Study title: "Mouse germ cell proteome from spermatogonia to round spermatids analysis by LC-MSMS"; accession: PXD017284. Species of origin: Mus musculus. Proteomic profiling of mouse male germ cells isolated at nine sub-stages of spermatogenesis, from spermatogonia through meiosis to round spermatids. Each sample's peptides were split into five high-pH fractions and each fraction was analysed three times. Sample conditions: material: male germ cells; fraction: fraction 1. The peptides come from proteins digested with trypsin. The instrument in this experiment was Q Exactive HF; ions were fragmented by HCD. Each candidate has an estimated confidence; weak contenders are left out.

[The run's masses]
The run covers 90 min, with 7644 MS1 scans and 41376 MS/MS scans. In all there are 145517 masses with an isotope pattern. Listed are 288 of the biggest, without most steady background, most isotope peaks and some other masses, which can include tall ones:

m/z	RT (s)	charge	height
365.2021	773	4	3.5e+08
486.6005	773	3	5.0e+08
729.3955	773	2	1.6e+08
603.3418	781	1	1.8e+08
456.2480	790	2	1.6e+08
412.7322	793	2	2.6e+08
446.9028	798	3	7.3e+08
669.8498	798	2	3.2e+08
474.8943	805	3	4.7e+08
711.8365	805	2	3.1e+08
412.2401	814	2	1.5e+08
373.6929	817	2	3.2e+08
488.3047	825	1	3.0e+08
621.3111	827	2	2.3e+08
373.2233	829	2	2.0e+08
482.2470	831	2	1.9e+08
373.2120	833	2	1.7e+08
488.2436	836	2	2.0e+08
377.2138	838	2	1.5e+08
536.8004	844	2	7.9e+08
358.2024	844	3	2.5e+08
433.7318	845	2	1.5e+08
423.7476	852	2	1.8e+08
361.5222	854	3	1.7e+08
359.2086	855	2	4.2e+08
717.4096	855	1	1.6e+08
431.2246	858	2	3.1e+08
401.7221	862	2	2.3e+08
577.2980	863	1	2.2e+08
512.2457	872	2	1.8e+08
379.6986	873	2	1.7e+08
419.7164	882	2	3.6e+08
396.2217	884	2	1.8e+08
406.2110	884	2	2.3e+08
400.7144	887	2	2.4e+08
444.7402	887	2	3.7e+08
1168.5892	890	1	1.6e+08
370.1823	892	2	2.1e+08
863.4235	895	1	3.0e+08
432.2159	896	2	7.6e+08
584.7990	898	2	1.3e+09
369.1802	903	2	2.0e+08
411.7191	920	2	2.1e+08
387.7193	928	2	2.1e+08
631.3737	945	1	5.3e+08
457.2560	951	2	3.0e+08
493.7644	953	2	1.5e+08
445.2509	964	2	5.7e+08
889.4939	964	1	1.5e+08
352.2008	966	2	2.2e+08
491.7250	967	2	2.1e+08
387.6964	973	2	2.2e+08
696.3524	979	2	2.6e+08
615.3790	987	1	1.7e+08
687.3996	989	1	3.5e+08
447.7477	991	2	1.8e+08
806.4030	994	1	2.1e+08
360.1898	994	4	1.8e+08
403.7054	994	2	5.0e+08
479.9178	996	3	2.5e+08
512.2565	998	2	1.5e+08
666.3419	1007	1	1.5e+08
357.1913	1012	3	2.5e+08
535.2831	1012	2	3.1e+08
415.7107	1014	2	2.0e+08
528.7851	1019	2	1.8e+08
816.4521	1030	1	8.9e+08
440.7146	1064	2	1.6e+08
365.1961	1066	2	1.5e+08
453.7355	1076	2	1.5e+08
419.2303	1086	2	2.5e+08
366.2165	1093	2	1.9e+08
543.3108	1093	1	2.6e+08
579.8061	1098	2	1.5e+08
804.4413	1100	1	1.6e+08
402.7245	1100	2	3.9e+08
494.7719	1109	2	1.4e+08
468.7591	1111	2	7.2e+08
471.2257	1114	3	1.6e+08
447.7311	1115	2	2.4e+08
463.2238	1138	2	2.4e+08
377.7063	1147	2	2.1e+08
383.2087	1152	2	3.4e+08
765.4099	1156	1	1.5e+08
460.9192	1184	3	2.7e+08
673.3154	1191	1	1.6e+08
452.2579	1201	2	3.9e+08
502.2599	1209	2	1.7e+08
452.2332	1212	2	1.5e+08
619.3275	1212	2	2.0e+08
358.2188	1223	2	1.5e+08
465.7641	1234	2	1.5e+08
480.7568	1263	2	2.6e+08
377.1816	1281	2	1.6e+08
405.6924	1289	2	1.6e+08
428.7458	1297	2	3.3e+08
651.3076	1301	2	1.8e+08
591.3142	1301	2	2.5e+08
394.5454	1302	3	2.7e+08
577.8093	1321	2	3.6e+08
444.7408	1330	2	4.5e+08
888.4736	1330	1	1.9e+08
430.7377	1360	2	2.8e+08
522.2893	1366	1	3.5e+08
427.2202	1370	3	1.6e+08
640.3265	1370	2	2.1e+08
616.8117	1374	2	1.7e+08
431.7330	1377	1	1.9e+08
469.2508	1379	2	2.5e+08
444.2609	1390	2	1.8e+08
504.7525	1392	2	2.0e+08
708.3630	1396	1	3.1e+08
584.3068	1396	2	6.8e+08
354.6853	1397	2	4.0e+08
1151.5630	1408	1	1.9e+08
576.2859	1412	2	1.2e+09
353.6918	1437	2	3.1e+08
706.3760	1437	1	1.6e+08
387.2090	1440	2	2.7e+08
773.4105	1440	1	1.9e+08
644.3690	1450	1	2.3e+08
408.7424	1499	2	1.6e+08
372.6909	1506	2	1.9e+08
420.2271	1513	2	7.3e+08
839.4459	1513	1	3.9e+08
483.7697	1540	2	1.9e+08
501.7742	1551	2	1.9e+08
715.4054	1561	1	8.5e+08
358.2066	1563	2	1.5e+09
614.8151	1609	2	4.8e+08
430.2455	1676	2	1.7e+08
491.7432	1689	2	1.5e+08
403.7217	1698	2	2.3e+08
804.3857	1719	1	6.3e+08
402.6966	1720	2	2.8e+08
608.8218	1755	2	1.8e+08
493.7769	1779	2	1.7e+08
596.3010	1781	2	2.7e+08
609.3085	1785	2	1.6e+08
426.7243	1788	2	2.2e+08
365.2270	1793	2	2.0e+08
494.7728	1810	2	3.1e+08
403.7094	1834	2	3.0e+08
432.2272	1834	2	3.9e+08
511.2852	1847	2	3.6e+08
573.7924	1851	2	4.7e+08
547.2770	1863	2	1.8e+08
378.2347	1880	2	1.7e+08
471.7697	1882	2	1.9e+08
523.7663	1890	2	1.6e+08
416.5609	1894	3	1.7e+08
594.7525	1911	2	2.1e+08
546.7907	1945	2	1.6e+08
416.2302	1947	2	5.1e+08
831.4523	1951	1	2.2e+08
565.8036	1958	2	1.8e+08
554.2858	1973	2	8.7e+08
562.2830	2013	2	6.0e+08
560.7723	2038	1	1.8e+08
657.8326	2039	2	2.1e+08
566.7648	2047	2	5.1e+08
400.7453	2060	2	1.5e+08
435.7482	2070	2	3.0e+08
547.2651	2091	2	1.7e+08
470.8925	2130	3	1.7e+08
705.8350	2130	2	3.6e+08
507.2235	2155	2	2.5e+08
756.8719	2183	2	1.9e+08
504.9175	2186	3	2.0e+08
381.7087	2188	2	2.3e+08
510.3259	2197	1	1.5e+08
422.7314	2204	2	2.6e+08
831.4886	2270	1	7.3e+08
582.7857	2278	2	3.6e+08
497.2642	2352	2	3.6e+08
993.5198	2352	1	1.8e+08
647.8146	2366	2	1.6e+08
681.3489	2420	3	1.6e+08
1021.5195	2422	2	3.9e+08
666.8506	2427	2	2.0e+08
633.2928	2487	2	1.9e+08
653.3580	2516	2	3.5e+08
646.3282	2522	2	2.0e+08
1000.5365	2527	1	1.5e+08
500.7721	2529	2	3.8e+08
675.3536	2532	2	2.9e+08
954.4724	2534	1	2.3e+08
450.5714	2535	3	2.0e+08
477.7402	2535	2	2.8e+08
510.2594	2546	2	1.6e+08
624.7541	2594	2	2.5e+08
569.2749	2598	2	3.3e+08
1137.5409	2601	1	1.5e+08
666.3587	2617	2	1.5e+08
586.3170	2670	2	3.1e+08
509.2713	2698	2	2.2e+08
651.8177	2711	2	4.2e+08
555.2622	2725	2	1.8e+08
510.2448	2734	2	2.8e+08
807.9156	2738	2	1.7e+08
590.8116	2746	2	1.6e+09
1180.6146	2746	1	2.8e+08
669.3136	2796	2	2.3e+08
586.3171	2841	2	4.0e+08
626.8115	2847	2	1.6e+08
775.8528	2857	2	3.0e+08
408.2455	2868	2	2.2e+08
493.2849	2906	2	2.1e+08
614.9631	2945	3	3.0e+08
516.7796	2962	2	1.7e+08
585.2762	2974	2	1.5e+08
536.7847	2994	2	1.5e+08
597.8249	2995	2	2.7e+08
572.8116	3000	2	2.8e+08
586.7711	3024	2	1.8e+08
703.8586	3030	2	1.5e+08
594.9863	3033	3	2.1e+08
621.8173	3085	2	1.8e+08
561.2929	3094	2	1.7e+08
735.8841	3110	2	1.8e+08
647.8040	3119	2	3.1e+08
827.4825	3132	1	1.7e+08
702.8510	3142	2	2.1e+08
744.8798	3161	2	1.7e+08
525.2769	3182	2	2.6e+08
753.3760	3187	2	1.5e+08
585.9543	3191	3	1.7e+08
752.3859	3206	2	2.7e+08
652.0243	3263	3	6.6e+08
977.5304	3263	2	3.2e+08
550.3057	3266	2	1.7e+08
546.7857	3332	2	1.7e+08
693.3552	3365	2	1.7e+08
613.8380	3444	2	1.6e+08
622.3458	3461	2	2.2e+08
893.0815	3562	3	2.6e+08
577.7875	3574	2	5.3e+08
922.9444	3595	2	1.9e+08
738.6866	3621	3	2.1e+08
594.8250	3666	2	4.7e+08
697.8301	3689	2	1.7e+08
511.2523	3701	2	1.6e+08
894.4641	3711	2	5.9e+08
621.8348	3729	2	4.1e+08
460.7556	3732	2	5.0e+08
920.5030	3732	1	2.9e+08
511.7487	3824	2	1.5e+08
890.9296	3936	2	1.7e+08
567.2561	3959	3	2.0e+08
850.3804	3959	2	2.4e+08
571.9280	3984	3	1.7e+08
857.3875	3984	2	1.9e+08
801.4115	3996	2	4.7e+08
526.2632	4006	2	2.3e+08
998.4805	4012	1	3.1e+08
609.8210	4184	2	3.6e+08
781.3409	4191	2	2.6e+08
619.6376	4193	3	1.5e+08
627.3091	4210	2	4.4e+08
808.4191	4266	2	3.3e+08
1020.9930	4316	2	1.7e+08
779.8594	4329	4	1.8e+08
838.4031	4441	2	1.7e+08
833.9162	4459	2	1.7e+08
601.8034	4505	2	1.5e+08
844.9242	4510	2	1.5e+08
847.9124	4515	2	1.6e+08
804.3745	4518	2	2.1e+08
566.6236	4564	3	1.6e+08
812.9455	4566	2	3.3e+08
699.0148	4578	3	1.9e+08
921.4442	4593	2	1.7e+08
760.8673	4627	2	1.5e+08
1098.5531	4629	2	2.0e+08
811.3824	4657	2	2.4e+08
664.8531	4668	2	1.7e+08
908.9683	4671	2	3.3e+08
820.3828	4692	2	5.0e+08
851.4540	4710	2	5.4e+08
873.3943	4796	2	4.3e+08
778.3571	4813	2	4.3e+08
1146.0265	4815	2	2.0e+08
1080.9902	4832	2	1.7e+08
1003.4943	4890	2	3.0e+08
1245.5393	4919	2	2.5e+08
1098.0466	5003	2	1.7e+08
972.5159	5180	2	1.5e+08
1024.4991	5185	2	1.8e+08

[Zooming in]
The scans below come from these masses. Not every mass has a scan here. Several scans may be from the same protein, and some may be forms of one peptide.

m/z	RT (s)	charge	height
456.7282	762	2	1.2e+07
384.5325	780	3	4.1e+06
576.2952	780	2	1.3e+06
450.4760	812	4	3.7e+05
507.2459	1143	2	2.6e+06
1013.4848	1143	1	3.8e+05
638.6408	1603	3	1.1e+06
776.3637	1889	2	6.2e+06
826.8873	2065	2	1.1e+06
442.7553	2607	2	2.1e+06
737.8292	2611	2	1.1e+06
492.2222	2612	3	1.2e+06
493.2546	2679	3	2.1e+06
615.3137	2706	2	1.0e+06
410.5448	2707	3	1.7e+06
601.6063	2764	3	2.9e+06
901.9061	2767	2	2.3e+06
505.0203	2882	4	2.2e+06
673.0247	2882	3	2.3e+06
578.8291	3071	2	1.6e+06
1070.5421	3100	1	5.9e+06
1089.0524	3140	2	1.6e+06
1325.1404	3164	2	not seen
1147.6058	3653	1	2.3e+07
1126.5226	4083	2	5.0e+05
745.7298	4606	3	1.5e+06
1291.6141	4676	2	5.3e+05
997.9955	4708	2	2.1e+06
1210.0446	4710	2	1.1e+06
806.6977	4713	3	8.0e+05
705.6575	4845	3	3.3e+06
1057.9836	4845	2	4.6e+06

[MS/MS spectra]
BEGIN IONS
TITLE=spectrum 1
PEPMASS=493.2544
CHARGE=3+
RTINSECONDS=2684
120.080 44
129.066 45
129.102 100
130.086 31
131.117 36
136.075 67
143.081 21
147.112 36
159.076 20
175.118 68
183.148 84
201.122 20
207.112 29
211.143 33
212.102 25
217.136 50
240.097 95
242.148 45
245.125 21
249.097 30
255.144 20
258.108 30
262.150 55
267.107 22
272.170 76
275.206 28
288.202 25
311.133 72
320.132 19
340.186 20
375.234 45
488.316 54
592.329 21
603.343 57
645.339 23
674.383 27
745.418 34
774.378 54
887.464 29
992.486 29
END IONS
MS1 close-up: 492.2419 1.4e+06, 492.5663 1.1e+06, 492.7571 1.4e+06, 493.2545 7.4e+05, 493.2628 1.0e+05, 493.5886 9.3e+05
Likeliest peptide: LQMLGDDLTTDKK (very likely)
Protein: Cell cycle checkpoint protein RAD17 (Rad17, Q6NXW6)
Annotated peaks:
ion	m/z
y1-H2O	129.102
y1-NH3	130.086
y1	147.112
b2	242.148
y2	275.206
y5	592.329
y9	992.486

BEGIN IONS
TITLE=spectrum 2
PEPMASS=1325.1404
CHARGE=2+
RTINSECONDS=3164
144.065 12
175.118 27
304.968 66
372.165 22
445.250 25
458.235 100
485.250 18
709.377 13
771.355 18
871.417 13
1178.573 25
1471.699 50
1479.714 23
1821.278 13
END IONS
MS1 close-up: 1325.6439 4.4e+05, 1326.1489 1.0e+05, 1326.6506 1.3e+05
Likeliest peptide: FSHLAADTIVN(+0.98)GAATSHLAPTDPADR (toss-up)
Protein: Huntingtin-interacting protein 1-related protein (Hip1r, Q9JKY5), if the peptide is right
Annotated peaks:
ion	m/z
y1	175.118
b3	372.165
y4	458.235
b4	485.250
y7	771.355
y15	1479.714

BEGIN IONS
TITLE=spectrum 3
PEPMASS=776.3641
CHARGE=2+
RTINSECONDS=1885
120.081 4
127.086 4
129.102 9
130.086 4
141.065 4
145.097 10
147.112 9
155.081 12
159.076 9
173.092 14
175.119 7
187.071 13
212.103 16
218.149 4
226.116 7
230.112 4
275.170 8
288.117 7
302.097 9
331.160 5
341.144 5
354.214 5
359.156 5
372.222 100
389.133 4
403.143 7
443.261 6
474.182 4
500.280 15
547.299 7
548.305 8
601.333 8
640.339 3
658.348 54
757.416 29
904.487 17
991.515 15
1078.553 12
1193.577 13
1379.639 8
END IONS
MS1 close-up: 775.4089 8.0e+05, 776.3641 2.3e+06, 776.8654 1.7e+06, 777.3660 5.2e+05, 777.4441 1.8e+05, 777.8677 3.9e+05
Likeliest peptide: ATGEDSSFVGTGAPGAK (near certain)
Protein: Predicted gene 9 (Gm9, Q3UKW5)
Annotated peaks:
ion	m/z
imm(F)	120.081
y1-H2O	129.102
y1-NH3	130.086
int TG-H2O	141.065
a2	145.097
y1	147.112
b2-H2O	155.081
int TG	159.076
b2	173.092
int GE	187.071
b3-H2O	212.103
y2	218.149
int GAP	226.116
b3	230.112
y3	275.170
int TGE	288.117
int GED	302.097
a4	331.160
b4-H2O	341.144
y4-H2O	354.214
b4	359.156
y4	372.222
int TGED	403.143
y5	443.261
b5	474.182
y6	500.280
y7	601.333
y8-H2O	640.339
y8	658.348
y9	757.416
y10	904.487
y11	991.515
y12	1078.553
y13	1193.577
y15	1379.639

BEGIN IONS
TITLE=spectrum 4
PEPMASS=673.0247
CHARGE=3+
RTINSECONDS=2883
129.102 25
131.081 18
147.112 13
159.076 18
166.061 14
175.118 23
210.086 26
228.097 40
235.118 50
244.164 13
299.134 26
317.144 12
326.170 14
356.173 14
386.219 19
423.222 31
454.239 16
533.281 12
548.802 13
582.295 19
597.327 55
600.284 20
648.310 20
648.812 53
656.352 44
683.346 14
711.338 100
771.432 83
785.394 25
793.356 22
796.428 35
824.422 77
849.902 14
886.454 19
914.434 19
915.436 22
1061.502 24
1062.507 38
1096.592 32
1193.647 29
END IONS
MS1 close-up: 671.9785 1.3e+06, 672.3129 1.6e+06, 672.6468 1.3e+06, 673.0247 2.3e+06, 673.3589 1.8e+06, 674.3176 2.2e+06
Likeliest peptide: RAPEQELPPLDPEEIRK (near certain)
Protein: Ribonucleoprotein PTB-binding 1 (Raver1, Q9CW46)
Annotated peaks:
ion	m/z
y1-H2O	129.102
y1	147.112
int PLD	326.170
b6(2+)	356.173
y6(2+)	386.219
int PPLD	423.222
b4	454.239
y9(2+)	548.802
b5	582.295
y10(2+)	597.327
a6	683.346
b6	711.338
y6	771.432
a7	796.428
b7	824.422
y7	886.454
y9	1096.592
y10	1193.647
Probable co-eluting peptide: ASSAISSDPHFEEPGPMVR (3+), giving b2 159.076, y1 175.118, b4 317.144, y6 656.352, y7 785.394, y8 914.434, y9 1061.502

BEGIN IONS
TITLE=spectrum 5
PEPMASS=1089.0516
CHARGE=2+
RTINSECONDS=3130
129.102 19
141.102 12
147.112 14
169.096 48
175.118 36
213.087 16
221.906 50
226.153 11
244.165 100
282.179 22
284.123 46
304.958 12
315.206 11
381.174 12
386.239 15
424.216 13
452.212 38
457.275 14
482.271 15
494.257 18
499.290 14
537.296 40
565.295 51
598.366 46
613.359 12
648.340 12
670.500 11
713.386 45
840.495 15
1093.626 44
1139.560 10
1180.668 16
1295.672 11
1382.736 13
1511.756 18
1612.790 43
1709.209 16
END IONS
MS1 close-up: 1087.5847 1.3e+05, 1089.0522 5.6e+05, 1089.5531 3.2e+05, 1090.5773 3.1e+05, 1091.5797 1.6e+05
Likeliest peptide: APDPAITESDSPGVGVAGVAAAPK (near certain)
Protein: Tyrosine-protein kinase ABL2 (Abl2, Q4JIM5)
Annotated peaks:
ion	m/z
y1-H2O	129.102
a2	141.102
y1	147.112
b2	169.096
int PD	213.087
y2-H2O	226.153
y2	244.165
int PAI	282.179
b3	284.123
y3	315.206
b4	381.174
y4	386.239
a5	424.216
b5	452.212
y5	457.275
int PDPAI	494.257
b6	565.295
y7	613.359
y15(2+)	648.340
y10	840.495
y13	1093.626
y14	1180.668
y15	1295.672
y16	1382.736
y17	1511.756
y18	1612.790

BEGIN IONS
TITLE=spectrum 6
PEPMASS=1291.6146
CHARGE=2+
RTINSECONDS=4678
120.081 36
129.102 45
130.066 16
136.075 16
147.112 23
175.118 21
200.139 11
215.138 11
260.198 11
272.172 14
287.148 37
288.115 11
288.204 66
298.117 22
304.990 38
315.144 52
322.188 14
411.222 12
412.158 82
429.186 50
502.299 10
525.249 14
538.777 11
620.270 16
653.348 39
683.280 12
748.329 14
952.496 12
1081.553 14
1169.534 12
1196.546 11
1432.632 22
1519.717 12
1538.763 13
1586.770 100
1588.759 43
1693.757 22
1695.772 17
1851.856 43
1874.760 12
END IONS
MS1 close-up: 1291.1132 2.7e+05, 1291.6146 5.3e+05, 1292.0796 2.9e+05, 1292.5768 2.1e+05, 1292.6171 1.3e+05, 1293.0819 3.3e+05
Likeliest peptide: QWNLTSPSEETLNEGEILEYTK with an M+1 precursor (very likely)
Protein: Calmodulin-regulated spectrin-associated protein 2 (Camsap2, Q8C1B1)
Annotated peaks:
ion	m/z
y1-H2O	129.102
imm(Y)	136.075
y1	147.112
int LT	215.138
a2	287.148
b2-NH3	298.117
b2	315.144
y3	411.222
b3-NH3	412.158
b3	429.186
b4-NH3	525.249
y5	653.348
y8	952.496
y13	1538.763

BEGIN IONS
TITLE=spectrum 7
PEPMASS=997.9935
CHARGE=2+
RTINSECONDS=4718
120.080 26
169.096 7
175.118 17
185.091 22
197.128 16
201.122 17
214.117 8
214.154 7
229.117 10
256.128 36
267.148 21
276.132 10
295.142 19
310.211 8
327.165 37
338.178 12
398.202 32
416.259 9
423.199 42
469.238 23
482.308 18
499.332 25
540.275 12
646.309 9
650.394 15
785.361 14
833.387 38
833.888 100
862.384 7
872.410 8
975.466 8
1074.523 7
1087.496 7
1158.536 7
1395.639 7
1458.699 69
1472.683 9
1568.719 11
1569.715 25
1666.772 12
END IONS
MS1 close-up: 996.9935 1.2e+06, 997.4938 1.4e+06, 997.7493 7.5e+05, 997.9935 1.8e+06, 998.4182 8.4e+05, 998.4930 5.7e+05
Likeliest peptide: FFQIPASEVLTDDDLQR with an M+1 precursor (near certain)
Protein: Protection of telomeres protein 1 (Pot1b, H7BX60)
Annotated peaks:
ion	m/z
imm(F)	120.080
y1	175.118
int PAS	256.128
a2	267.148
b2	295.142
y3	416.259
b3	423.199
y5	646.309
y7	862.384
y8	975.466
y13	1458.699

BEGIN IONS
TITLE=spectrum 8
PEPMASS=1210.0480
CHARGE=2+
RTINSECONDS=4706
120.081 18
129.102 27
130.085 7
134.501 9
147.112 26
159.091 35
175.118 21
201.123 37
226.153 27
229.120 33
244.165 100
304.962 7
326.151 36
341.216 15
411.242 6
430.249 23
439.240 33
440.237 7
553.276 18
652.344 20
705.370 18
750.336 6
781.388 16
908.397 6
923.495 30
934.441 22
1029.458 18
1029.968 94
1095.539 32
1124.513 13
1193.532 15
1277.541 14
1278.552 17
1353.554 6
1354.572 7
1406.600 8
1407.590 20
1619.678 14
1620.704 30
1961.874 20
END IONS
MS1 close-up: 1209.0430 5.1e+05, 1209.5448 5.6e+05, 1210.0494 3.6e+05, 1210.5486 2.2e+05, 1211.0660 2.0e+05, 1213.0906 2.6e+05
Likeliest peptide: EVMPPMINVEGGNDGGDQFWPK with an M+2 precursor (toss-up) / EVMPPMIN(+0.98)VEGGNDGGDQFWPK with an M+1 precursor (long shot) / EVMPPMINVEGGN(+0.98)DGGDQFWPK with an M+1 precursor (long shot)
The extra dalton could be deamidation or an isotope peak.
Protein: Predicted gene 9 (Gm9, Q3UKW5)
Annotated peaks, assuming the first:
ion	m/z
imm(F)	120.081
y1-H2O	129.102
y1-NH3	130.085
y1	147.112
imm(W)	159.091
a2	201.123
y2-H2O	226.153
b2	229.120
y2	244.165
int MPP	326.151
y3	430.249
int PPMIN	553.276
int PPMINV	652.344
y5	705.370
y8	934.441
y19(2+)	1029.458
y19(2+) M+1	1029.968
y12	1277.541
y12 M+1	1278.552
y13	1406.600
y15	1619.678

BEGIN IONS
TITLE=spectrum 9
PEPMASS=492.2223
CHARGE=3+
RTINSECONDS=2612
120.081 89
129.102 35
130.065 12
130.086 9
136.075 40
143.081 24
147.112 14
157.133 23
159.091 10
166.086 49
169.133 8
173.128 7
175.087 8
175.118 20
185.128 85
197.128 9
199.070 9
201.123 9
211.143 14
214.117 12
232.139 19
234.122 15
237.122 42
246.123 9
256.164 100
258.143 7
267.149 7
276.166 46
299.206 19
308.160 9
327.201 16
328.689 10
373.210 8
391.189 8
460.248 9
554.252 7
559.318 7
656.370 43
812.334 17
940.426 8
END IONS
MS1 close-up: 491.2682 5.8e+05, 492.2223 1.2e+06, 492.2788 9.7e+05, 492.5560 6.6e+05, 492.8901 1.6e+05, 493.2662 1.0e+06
Likeliest peptide: NFSWKEEYDTR (near certain)
Protein: DnaJ homolog subfamily C member 21 (Dnajc21, E9Q8D0)
Annotated peaks:
ion	m/z
imm(F)	120.081
imm(Y)	136.075
imm(W)	159.091
y1	175.118
a2	234.122
y2	276.166
y3	391.189
y4	554.252
y6	812.334
y7	940.426

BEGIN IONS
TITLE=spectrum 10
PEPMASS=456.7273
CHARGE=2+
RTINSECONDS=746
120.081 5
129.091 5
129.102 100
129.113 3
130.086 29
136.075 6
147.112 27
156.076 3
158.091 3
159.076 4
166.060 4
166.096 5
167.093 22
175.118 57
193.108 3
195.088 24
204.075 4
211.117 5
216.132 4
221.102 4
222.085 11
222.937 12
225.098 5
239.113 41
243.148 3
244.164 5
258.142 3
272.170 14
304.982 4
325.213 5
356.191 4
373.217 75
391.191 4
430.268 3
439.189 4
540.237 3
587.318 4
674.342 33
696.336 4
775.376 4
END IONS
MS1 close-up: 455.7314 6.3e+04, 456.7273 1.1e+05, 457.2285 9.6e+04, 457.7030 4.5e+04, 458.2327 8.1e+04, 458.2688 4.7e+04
Likeliest peptide: THSVDPTR (very likely)
Protein: Palmitoyltransferase ZDHHC17 (Zdhhc17, Q80TN5)
Annotated peaks:
ion	m/z
imm(R)	129.113
y1-NH3	158.091
y1	175.118
a2	211.117
b2-H2O	221.102
int HS	225.098
b2	239.113
y3-NH3	356.191
y3	373.217
int HSVD	439.189
b5	540.237
y5	587.318
y6	674.342

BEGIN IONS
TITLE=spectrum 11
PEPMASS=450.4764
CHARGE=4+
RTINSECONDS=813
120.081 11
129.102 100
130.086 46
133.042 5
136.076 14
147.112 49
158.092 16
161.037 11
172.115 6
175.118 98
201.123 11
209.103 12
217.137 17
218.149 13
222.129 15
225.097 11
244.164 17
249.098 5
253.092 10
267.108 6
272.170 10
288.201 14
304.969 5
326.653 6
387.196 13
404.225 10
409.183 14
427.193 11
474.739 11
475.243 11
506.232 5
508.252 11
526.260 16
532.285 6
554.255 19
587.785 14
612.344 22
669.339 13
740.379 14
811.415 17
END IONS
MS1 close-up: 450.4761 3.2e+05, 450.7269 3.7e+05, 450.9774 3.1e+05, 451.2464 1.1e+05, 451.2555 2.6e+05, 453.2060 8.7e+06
Likeliest peptide: HSTTVVPEHAAHQGATR (near certain)
Protein: Endoribonuclease Dicer (Dicer1, Q8R418)
Annotated peaks:
ion	m/z
y1-NH3	158.092
y1	175.118
b2	225.097
y4-NH3	387.196
y4	404.225
b4-H2O	409.183
b4	427.193
y9(2+)	474.739
y9(2+) M+1	475.243
int PEHAA	506.232
b5-H2O	508.252
b5	526.260
y5	532.285
y11(2+)	587.785
y6	669.339
y7	740.379
y8	811.415

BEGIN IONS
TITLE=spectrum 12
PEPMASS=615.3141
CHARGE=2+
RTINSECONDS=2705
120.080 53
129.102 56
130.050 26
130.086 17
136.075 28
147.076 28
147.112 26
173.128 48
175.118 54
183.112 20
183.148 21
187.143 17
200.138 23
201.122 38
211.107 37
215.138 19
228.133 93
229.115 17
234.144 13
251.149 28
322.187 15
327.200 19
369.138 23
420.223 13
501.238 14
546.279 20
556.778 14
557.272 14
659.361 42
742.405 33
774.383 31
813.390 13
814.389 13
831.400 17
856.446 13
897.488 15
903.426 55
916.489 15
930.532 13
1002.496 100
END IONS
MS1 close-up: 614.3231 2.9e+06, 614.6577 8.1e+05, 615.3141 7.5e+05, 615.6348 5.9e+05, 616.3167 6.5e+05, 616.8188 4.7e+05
Likeliest peptide: VQVEDLSHFR (near certain)
Protein: 5-cytosine rRNA methyltransferase NSUN4 (Nsun4, Q9CZ57)
Annotated peaks:
ion	m/z
imm(F)	120.080
int LS-CO	173.128
y1	175.118
int LS-H2O	183.112
a2	200.138
int LS	201.122
b2-NH3	211.107
b2	228.133
int VE	229.115
y2	322.187
b3	327.200
y4	546.279
y9-H2O(2+)	556.778
y9-NH3(2+)	557.272
y5	659.361
y6	774.383
y7	903.426
y8	1002.496

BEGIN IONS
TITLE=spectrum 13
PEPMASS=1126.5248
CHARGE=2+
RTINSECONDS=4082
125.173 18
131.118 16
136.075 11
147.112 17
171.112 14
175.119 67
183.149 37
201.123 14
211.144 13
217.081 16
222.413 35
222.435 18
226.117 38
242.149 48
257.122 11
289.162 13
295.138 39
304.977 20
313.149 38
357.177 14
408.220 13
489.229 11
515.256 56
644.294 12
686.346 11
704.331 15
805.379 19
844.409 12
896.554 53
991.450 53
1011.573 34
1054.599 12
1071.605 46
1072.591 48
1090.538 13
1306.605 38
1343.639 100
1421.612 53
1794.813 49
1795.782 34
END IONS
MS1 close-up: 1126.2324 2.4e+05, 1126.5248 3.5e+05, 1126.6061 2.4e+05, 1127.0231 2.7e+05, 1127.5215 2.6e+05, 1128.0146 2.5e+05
Likeliest peptide: LQDTPLYDSEVWTTEGQGGR (near certain)
Protein: Protection of telomeres protein 1 (Pot1b, H7BX60)
Annotated peaks:
ion	m/z
imm(Y)	136.075
y1	175.119
b2	242.149
y3	289.162
b3	357.177
y7	704.331
y8	805.379
y9	991.450
y10	1090.538
y12	1306.605
y13	1421.612
y16	1794.813

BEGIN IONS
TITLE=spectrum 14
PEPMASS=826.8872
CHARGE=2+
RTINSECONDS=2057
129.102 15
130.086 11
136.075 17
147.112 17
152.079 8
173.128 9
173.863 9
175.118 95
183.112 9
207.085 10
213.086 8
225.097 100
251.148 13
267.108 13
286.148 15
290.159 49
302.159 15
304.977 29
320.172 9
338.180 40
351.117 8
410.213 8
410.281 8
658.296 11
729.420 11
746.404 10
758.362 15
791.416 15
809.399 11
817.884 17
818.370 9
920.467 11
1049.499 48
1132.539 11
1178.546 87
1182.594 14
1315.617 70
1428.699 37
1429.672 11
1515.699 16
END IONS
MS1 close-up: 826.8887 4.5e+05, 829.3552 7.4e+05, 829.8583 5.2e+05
Likeliest peptide: HSLHEEENNIFQR (near certain)
Protein: 5-cytosine rRNA methyltransferase NSUN4 (Nsun4, Q9CZ57)
Annotated peaks:
ion	m/z
y1	175.118
b2-H2O	207.085
b2	225.097
int LH	251.148
int HE	267.108
y2-NH3	286.148
b3-H2O	320.172
b3	338.180
y10(2+)	658.296
y12(2+)	758.362
y6	791.416
p-H2O(2+)	817.884
p-NH3(2+)	818.370
y7	920.467
y8	1049.499
y9	1178.546
y10	1315.617
y11	1428.699
y12	1515.699

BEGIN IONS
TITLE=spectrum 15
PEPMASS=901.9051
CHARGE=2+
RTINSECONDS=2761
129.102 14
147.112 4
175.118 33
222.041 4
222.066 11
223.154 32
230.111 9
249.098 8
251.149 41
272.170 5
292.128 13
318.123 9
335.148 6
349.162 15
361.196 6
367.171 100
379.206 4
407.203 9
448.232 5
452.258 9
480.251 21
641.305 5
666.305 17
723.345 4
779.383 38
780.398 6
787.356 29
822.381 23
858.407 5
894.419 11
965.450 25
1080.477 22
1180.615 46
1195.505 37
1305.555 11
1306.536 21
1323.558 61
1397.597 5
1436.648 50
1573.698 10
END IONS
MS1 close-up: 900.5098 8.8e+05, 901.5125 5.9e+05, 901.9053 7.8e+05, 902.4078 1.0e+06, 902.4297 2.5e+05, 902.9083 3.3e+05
Likeliest peptide: TQHLQDDADISMIC(+57.02)R (near certain)
Protein: Predicted gene 9 (Gm9, Q3UKW5)
Annotated peaks:
ion	m/z
y1	175.118
int HL-CO	223.154
b2	230.111
int HL	251.149
y2-NH3	318.123
y2	335.148
b3-H2O	349.162
b3	367.171
int QHL	379.206
y3	448.232
a4	452.258
b4	480.251
y5	666.305
b6	723.345
y6	779.383
y13(2+)	787.356
y7	894.419
y8	965.450
y9	1080.477
y10	1195.505
y11-H2O	1305.555
y11-NH3	1306.536
y11	1323.558
y12	1436.648
y13	1573.698

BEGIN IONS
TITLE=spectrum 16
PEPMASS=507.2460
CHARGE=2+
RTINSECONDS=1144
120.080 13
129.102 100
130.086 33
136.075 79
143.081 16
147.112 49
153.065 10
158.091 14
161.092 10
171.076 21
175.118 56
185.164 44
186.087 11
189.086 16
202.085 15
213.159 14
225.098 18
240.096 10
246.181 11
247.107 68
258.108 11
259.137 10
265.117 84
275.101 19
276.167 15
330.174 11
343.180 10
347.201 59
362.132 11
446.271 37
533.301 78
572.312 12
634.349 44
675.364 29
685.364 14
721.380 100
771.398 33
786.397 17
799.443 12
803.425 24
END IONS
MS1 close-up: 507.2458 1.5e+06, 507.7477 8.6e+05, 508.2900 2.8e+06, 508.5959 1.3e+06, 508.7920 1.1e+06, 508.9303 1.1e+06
Likeliest peptide: EYSTSVATR (near certain)
Protein: Cell cycle checkpoint protein RAD17 (Rad17, Q6NXW6)
Annotated peaks:
ion	m/z
imm(Y)	136.075
y1-NH3	158.091
int ST-CO	161.092
int ST-H2O	171.076
y1	175.118
int ST	189.086
y2-NH3	259.137
a2	265.117
b2-H2O	275.101
y2	276.167
y3-NH3	330.174
y3	347.201
b3-H2O	362.132
y4	446.271
y5	533.301
y6	634.349
y7	721.380

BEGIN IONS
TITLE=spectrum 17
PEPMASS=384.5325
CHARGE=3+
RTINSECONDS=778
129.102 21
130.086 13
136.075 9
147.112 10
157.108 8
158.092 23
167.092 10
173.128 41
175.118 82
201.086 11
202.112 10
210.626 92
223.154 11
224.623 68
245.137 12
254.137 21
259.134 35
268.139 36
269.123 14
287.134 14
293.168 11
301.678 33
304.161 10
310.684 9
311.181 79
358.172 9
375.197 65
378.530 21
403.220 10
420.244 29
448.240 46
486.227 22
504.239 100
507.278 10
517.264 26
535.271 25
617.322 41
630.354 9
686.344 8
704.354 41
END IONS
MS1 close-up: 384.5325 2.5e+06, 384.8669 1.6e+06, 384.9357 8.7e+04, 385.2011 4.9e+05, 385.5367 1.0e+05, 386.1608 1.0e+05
Likeliest peptide: RPGHSLEAER (near certain)
Protein: Huntingtin-interacting protein 1-related protein (Hip1r, Q9JKY5)
Annotated peaks:
ion	m/z
y1-H2O	157.108
y1-NH3	158.092
y1	175.118
int EA	201.086
b4(2+)	224.623
b5-H2O(2+)	259.134
b5(2+)	268.139
y2-NH3	287.134
b3-H2O	293.168
y2	304.161
b3	311.181
y3-NH3	358.172
y3	375.197
p-H2O(3+)	378.530
a4	420.244
b4	448.240
y4-H2O	486.227
y4	504.239
a5	507.278
b5-H2O	517.264
b5	535.271
y5	617.322
y6-H2O	686.344
y6	704.354

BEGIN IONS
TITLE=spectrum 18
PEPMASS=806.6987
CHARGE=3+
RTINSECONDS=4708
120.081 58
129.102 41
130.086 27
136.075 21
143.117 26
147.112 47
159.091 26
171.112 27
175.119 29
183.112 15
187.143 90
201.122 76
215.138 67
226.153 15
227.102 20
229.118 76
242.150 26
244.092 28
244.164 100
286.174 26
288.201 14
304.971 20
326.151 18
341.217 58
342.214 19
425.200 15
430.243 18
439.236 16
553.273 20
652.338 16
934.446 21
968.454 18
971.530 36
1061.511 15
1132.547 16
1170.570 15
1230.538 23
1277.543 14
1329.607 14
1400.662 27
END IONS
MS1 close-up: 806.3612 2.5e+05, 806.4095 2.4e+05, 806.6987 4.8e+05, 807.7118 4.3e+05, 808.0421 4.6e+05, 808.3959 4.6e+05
Likeliest peptide: EVMPPMINVEGGNDGGDQFWPK with an M+1 precursor (very likely)
Protein: Predicted gene 9 (Gm9, Q3UKW5)
Annotated peaks:
ion	m/z
imm(F)	120.081
y1-H2O	129.102
y1-NH3	130.086
y1	147.112
imm(W)	159.091
a2	201.122
y2-H2O	226.153
b2	229.118
int EGG	244.092
y2	244.164
int MPP	326.151
y3	430.243
int PPMI	439.236
int PPMIN	553.273
y8	934.446
y12	1277.543

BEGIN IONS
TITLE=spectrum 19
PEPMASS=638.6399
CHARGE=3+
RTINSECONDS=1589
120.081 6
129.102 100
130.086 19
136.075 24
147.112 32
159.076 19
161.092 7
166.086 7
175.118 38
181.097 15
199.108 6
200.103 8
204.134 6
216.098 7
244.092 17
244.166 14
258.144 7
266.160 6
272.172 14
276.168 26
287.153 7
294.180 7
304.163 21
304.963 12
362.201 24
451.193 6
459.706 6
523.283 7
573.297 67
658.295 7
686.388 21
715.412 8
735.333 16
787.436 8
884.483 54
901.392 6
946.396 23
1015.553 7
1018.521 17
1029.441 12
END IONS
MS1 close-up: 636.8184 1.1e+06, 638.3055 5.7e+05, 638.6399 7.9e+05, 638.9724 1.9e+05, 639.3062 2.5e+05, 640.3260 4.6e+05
Likeliest peptide: HKGYGDQDQPTLPAETR with an M+1 precursor (near certain)
Protein: Predicted gene 9 (Gm9, Q3UKW5)
Annotated peaks:
ion	m/z
imm(Y)	136.075
y1	175.118
b2	266.160
y2	276.168
y5(2+)	287.153
b8(2+)	451.193
y5	573.297
b6	658.295
y6	686.388
y7	787.436
y8	884.483
b8	901.392
b9	1029.441

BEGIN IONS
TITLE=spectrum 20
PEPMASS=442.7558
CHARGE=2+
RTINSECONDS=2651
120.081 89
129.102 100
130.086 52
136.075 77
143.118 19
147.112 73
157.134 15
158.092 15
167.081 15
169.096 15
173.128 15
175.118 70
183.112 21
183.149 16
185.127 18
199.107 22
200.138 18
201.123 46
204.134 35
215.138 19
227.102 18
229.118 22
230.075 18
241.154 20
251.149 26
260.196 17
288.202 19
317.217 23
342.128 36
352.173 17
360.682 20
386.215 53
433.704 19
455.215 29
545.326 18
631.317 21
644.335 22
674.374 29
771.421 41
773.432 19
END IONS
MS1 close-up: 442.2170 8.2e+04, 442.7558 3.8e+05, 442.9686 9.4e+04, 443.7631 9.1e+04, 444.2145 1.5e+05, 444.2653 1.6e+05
Likeliest peptide: IPEDILGK (very likely)
Protein: Dual specificity mitogen-activated protein kinase kinase 2 (Map2k2, Q63932) (or a close relative)
Annotated peaks:
ion	m/z
y1-H2O	129.102
y1-NH3	130.086
y1	147.112
a2	183.149
y2	204.134
y3	317.217
int PED	342.128
y7(2+)	386.215
b4	455.215
y5	545.326
y6	674.374
y7	771.421

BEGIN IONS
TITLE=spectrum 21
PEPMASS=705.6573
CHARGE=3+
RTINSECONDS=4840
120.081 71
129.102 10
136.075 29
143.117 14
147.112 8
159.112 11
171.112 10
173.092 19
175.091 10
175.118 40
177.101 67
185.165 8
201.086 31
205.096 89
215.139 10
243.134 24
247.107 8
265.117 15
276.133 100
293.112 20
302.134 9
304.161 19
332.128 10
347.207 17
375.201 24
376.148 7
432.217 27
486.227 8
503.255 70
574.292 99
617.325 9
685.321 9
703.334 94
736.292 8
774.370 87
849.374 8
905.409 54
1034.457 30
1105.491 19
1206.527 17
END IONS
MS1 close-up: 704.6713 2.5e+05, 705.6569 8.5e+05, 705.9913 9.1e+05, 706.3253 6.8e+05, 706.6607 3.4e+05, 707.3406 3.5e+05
Likeliest peptide: GFAVLEYETAEMAEAAQER (near certain)
Protein: Ribonucleoprotein PTB-binding 1 (Raver1, Q9CW46)
Annotated peaks:
ion	m/z
imm(F)	120.081
imm(Y)	136.075
int AV-CO	143.117
int AV	171.112
int TA	173.092
y1	175.118
a2	177.101
int AE	201.086
b2	205.096
int LE-CO	215.139
int LE	243.134
int EY-CO	265.117
b3	276.133
int EY	293.112
int ETA	302.134
y2	304.161
int AEM	332.128
a4	347.207
b4	375.201
y3	432.217
y4-NH3	486.227
y4	503.255
y5	574.292
b6	617.325
y6-H2O	685.321
y6	703.334
y7	774.370
y8	905.409
y9	1034.457
y10	1105.491
y11	1206.527

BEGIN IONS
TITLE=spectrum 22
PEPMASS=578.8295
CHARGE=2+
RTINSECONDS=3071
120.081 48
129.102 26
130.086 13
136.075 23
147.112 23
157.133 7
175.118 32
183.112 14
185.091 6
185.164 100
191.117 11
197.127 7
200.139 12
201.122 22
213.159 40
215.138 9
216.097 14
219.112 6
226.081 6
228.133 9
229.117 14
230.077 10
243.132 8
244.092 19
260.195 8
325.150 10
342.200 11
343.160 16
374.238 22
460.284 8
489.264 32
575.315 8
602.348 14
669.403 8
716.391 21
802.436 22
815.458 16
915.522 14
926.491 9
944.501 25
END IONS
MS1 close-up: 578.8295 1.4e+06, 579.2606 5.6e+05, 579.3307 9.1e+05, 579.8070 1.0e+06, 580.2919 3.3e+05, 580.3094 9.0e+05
Likeliest peptide: LVEVNLN(+0.98)NIK (very likely)
Protein: Tropomodulin-3 (Tmod3, Q9JHJ0)
Annotated peaks:
ion	m/z
y1-H2O	129.102
y1-NH3	130.086
y1	147.112
a2	185.164
int NL-CO	200.139
int VE-CO	201.122
b2	213.159
int NL	228.133
int VE	229.117
int N(+0.98)N	230.077
y2	260.195
int EVN-H2O	325.150
b3	342.200
int EVN	343.160
y3	374.238
y4	489.264
y5	602.348
y6	716.391
y7	815.458
y8-H2O	926.491
y8	944.501

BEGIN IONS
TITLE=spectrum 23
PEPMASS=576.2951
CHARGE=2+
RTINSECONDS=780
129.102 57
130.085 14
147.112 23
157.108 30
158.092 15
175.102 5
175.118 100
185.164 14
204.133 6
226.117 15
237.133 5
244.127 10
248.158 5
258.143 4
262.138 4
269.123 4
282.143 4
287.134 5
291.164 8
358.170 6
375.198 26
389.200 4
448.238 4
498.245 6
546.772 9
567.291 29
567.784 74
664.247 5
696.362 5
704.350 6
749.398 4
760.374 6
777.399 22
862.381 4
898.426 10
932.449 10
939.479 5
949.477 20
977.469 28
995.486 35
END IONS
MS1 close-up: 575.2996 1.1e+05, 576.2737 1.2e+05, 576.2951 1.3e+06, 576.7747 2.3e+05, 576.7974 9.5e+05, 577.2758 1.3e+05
The same neutral mass as scan 17, in a different charge state and at about the same time. Shared peaks include that scan's b4, y1, y3 and y6.
Likeliest peptide: RPGHSLEAER (near certain)
Protein: Huntingtin-interacting protein 1-related protein (Hip1r, Q9JKY5)
Annotated peaks:
ion	m/z
y1-H2O	157.108
y1-NH3	158.092
y1	175.118
b2-NH3	237.133
y2-NH3	287.134
y3-NH3	358.170
y3	375.198
b7(2+)	389.200
b4	448.238
y9(2+)	498.245
p-H2O(2+)	567.291
p-NH3(2+)	567.784
y6	704.350
a7	749.398
b7-NH3	760.374
b7	777.399
y8	898.426
a9	949.477
b9	977.469
y9	995.486

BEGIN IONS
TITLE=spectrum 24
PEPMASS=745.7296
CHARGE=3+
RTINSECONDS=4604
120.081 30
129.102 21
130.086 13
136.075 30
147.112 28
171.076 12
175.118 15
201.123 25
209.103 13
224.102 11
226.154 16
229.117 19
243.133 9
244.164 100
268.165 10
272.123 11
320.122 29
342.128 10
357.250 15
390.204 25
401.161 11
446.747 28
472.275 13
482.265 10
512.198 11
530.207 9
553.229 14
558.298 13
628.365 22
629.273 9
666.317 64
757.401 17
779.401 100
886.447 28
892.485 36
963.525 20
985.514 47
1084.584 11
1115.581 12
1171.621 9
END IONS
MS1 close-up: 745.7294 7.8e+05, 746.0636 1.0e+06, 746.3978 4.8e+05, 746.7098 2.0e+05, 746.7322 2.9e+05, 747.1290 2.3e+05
Likeliest peptide: AHETNLLIATSVVEEGVDIPK (near certain)
Protein: Endoribonuclease Dicer (Dicer1, Q8R418)
Annotated peaks:
ion	m/z
y1-H2O	129.102
y1-NH3	130.086
y1	147.112
int VE-CO	201.123
b2	209.103
y2-H2O	226.154
int VE	229.117
y2	244.164
int GVD	272.123
y3	357.250
b7(2+)	390.204
b8(2+)	446.747
y4	472.275
b9(2+)	482.265
b5	553.229
y6	628.365
b6	666.317
y7	757.401
b7	779.401
y8	886.447
b8	892.485
b9	963.525
y9	985.514
y10	1084.584
y11	1171.621

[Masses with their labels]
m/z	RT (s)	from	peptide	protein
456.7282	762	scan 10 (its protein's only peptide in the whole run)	THSVDPTR	Zdhhc17 (rests on one peptide)
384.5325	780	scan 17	RPGHSLEAER	Hip1r
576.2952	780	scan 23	RPGHSLEAER	Hip1r
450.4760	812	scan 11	HSTTVVPEHAAHQGATR	Dicer1
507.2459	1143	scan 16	EYSTSVATR	Rad17
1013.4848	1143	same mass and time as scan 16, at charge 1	EYSTSVATR	Rad17
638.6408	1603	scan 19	HKGYGDQDQPTLPAETR with an M+1 precursor	Gm9
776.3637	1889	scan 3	ATGEDSSFVGTGAPGAK	Gm9
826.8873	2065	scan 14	HSLHEEENNIFQR	Nsun4
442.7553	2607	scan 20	IPEDILGK	Map2k2 (or a close relative)
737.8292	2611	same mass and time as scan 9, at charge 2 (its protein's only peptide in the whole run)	NFSWKEEYDTR	Dnajc21 (rests on one peptide)
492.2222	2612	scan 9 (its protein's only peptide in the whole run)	NFSWKEEYDTR	Dnajc21 (rests on one peptide)
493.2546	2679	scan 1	LQMLGDDLTTDKK	Rad17
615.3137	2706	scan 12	VQVEDLSHFR	Nsun4
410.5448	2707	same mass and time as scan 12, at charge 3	VQVEDLSHFR	Nsun4
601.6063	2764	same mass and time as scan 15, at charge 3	TQHLQDDADISMIC(+57.02)R	Gm9
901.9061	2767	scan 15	TQHLQDDADISMIC(+57.02)R	Gm9
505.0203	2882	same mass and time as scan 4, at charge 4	RAPEQELPPLDPEEIRK	Raver1
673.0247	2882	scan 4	RAPEQELPPLDPEEIRK	Raver1
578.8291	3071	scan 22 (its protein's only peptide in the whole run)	LVEVNLN(+0.98)NIK	Tmod3 (rests on one peptide)
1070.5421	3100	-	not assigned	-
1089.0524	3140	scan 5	APDPAITESDSPGVGVAGVAAAPK	Abl2
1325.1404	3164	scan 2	FSHLAADTIVN(+0.98)GAATSHLAPTDPADR (uncertain)	Hip1r, if the peptide is right
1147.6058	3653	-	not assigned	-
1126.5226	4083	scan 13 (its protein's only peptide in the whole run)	LQDTPLYDSEVWTTEGQGGR	Pot1b (rests on one peptide)
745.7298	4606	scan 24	AHETNLLIATSVVEEGVDIPK	Dicer1
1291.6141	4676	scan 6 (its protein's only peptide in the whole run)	QWNLTSPSEETLNEGEILEYTK with an M+1 precursor	Camsap2 (rests on one peptide)
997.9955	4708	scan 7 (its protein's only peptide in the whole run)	FFQIPASEVLTDDDLQR with an M+1 precursor	Pot1b (rests on one peptide)
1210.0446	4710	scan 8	EVMPPMINVEGGNDGGDQFWPK with an M+2 precursor (uncertain)	Gm9
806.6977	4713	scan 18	EVMPPMINVEGGNDGGDQFWPK with an M+1 precursor	Gm9
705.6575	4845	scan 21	GFAVLEYETAEMAEAAQER	Raver1
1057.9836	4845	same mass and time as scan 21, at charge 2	GFAVLEYETAEMAEAAQER	Raver1

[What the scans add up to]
- Scans 1 and 16: 2 peptides of Cell cycle checkpoint protein RAD17 (Rad17, Q6NXW6). These scans cover residues 208-220 and 491-499 of its 688 residues.
- Scans 3, 8, 15, 18 and 19: 4 peptides of Predicted gene 9 (Gm9, Q3UKW5). These scans cover residues 28-49, 55-71 and 76-107 of its 162 residues.
- Scans 4 and 21: 2 peptides of Ribonucleoprotein PTB-binding 1 (Raver1, Q9CW46). These scans cover residues 30-46 and 263-281 of its 748 residues.
- Scans 7 and 13: 2 peptides of Protection of telomeres protein 1 (Pot1b, H7BX60). These scans cover residues 419-438 and 571-587 of its 640 residues.
- Scans 11 and 24: 2 peptides of Endoribonuclease Dicer (Dicer1, Q8R418). These scans cover residues 510-530 and 1124-1140 of its 1916 residues.
- Scans 12 and 14: 2 peptides of 5-cytosine rRNA methyltransferase NSUN4 (Nsun4, Q9CZ57). These scans cover residues 260-272 and 333-342 of its 381 residues.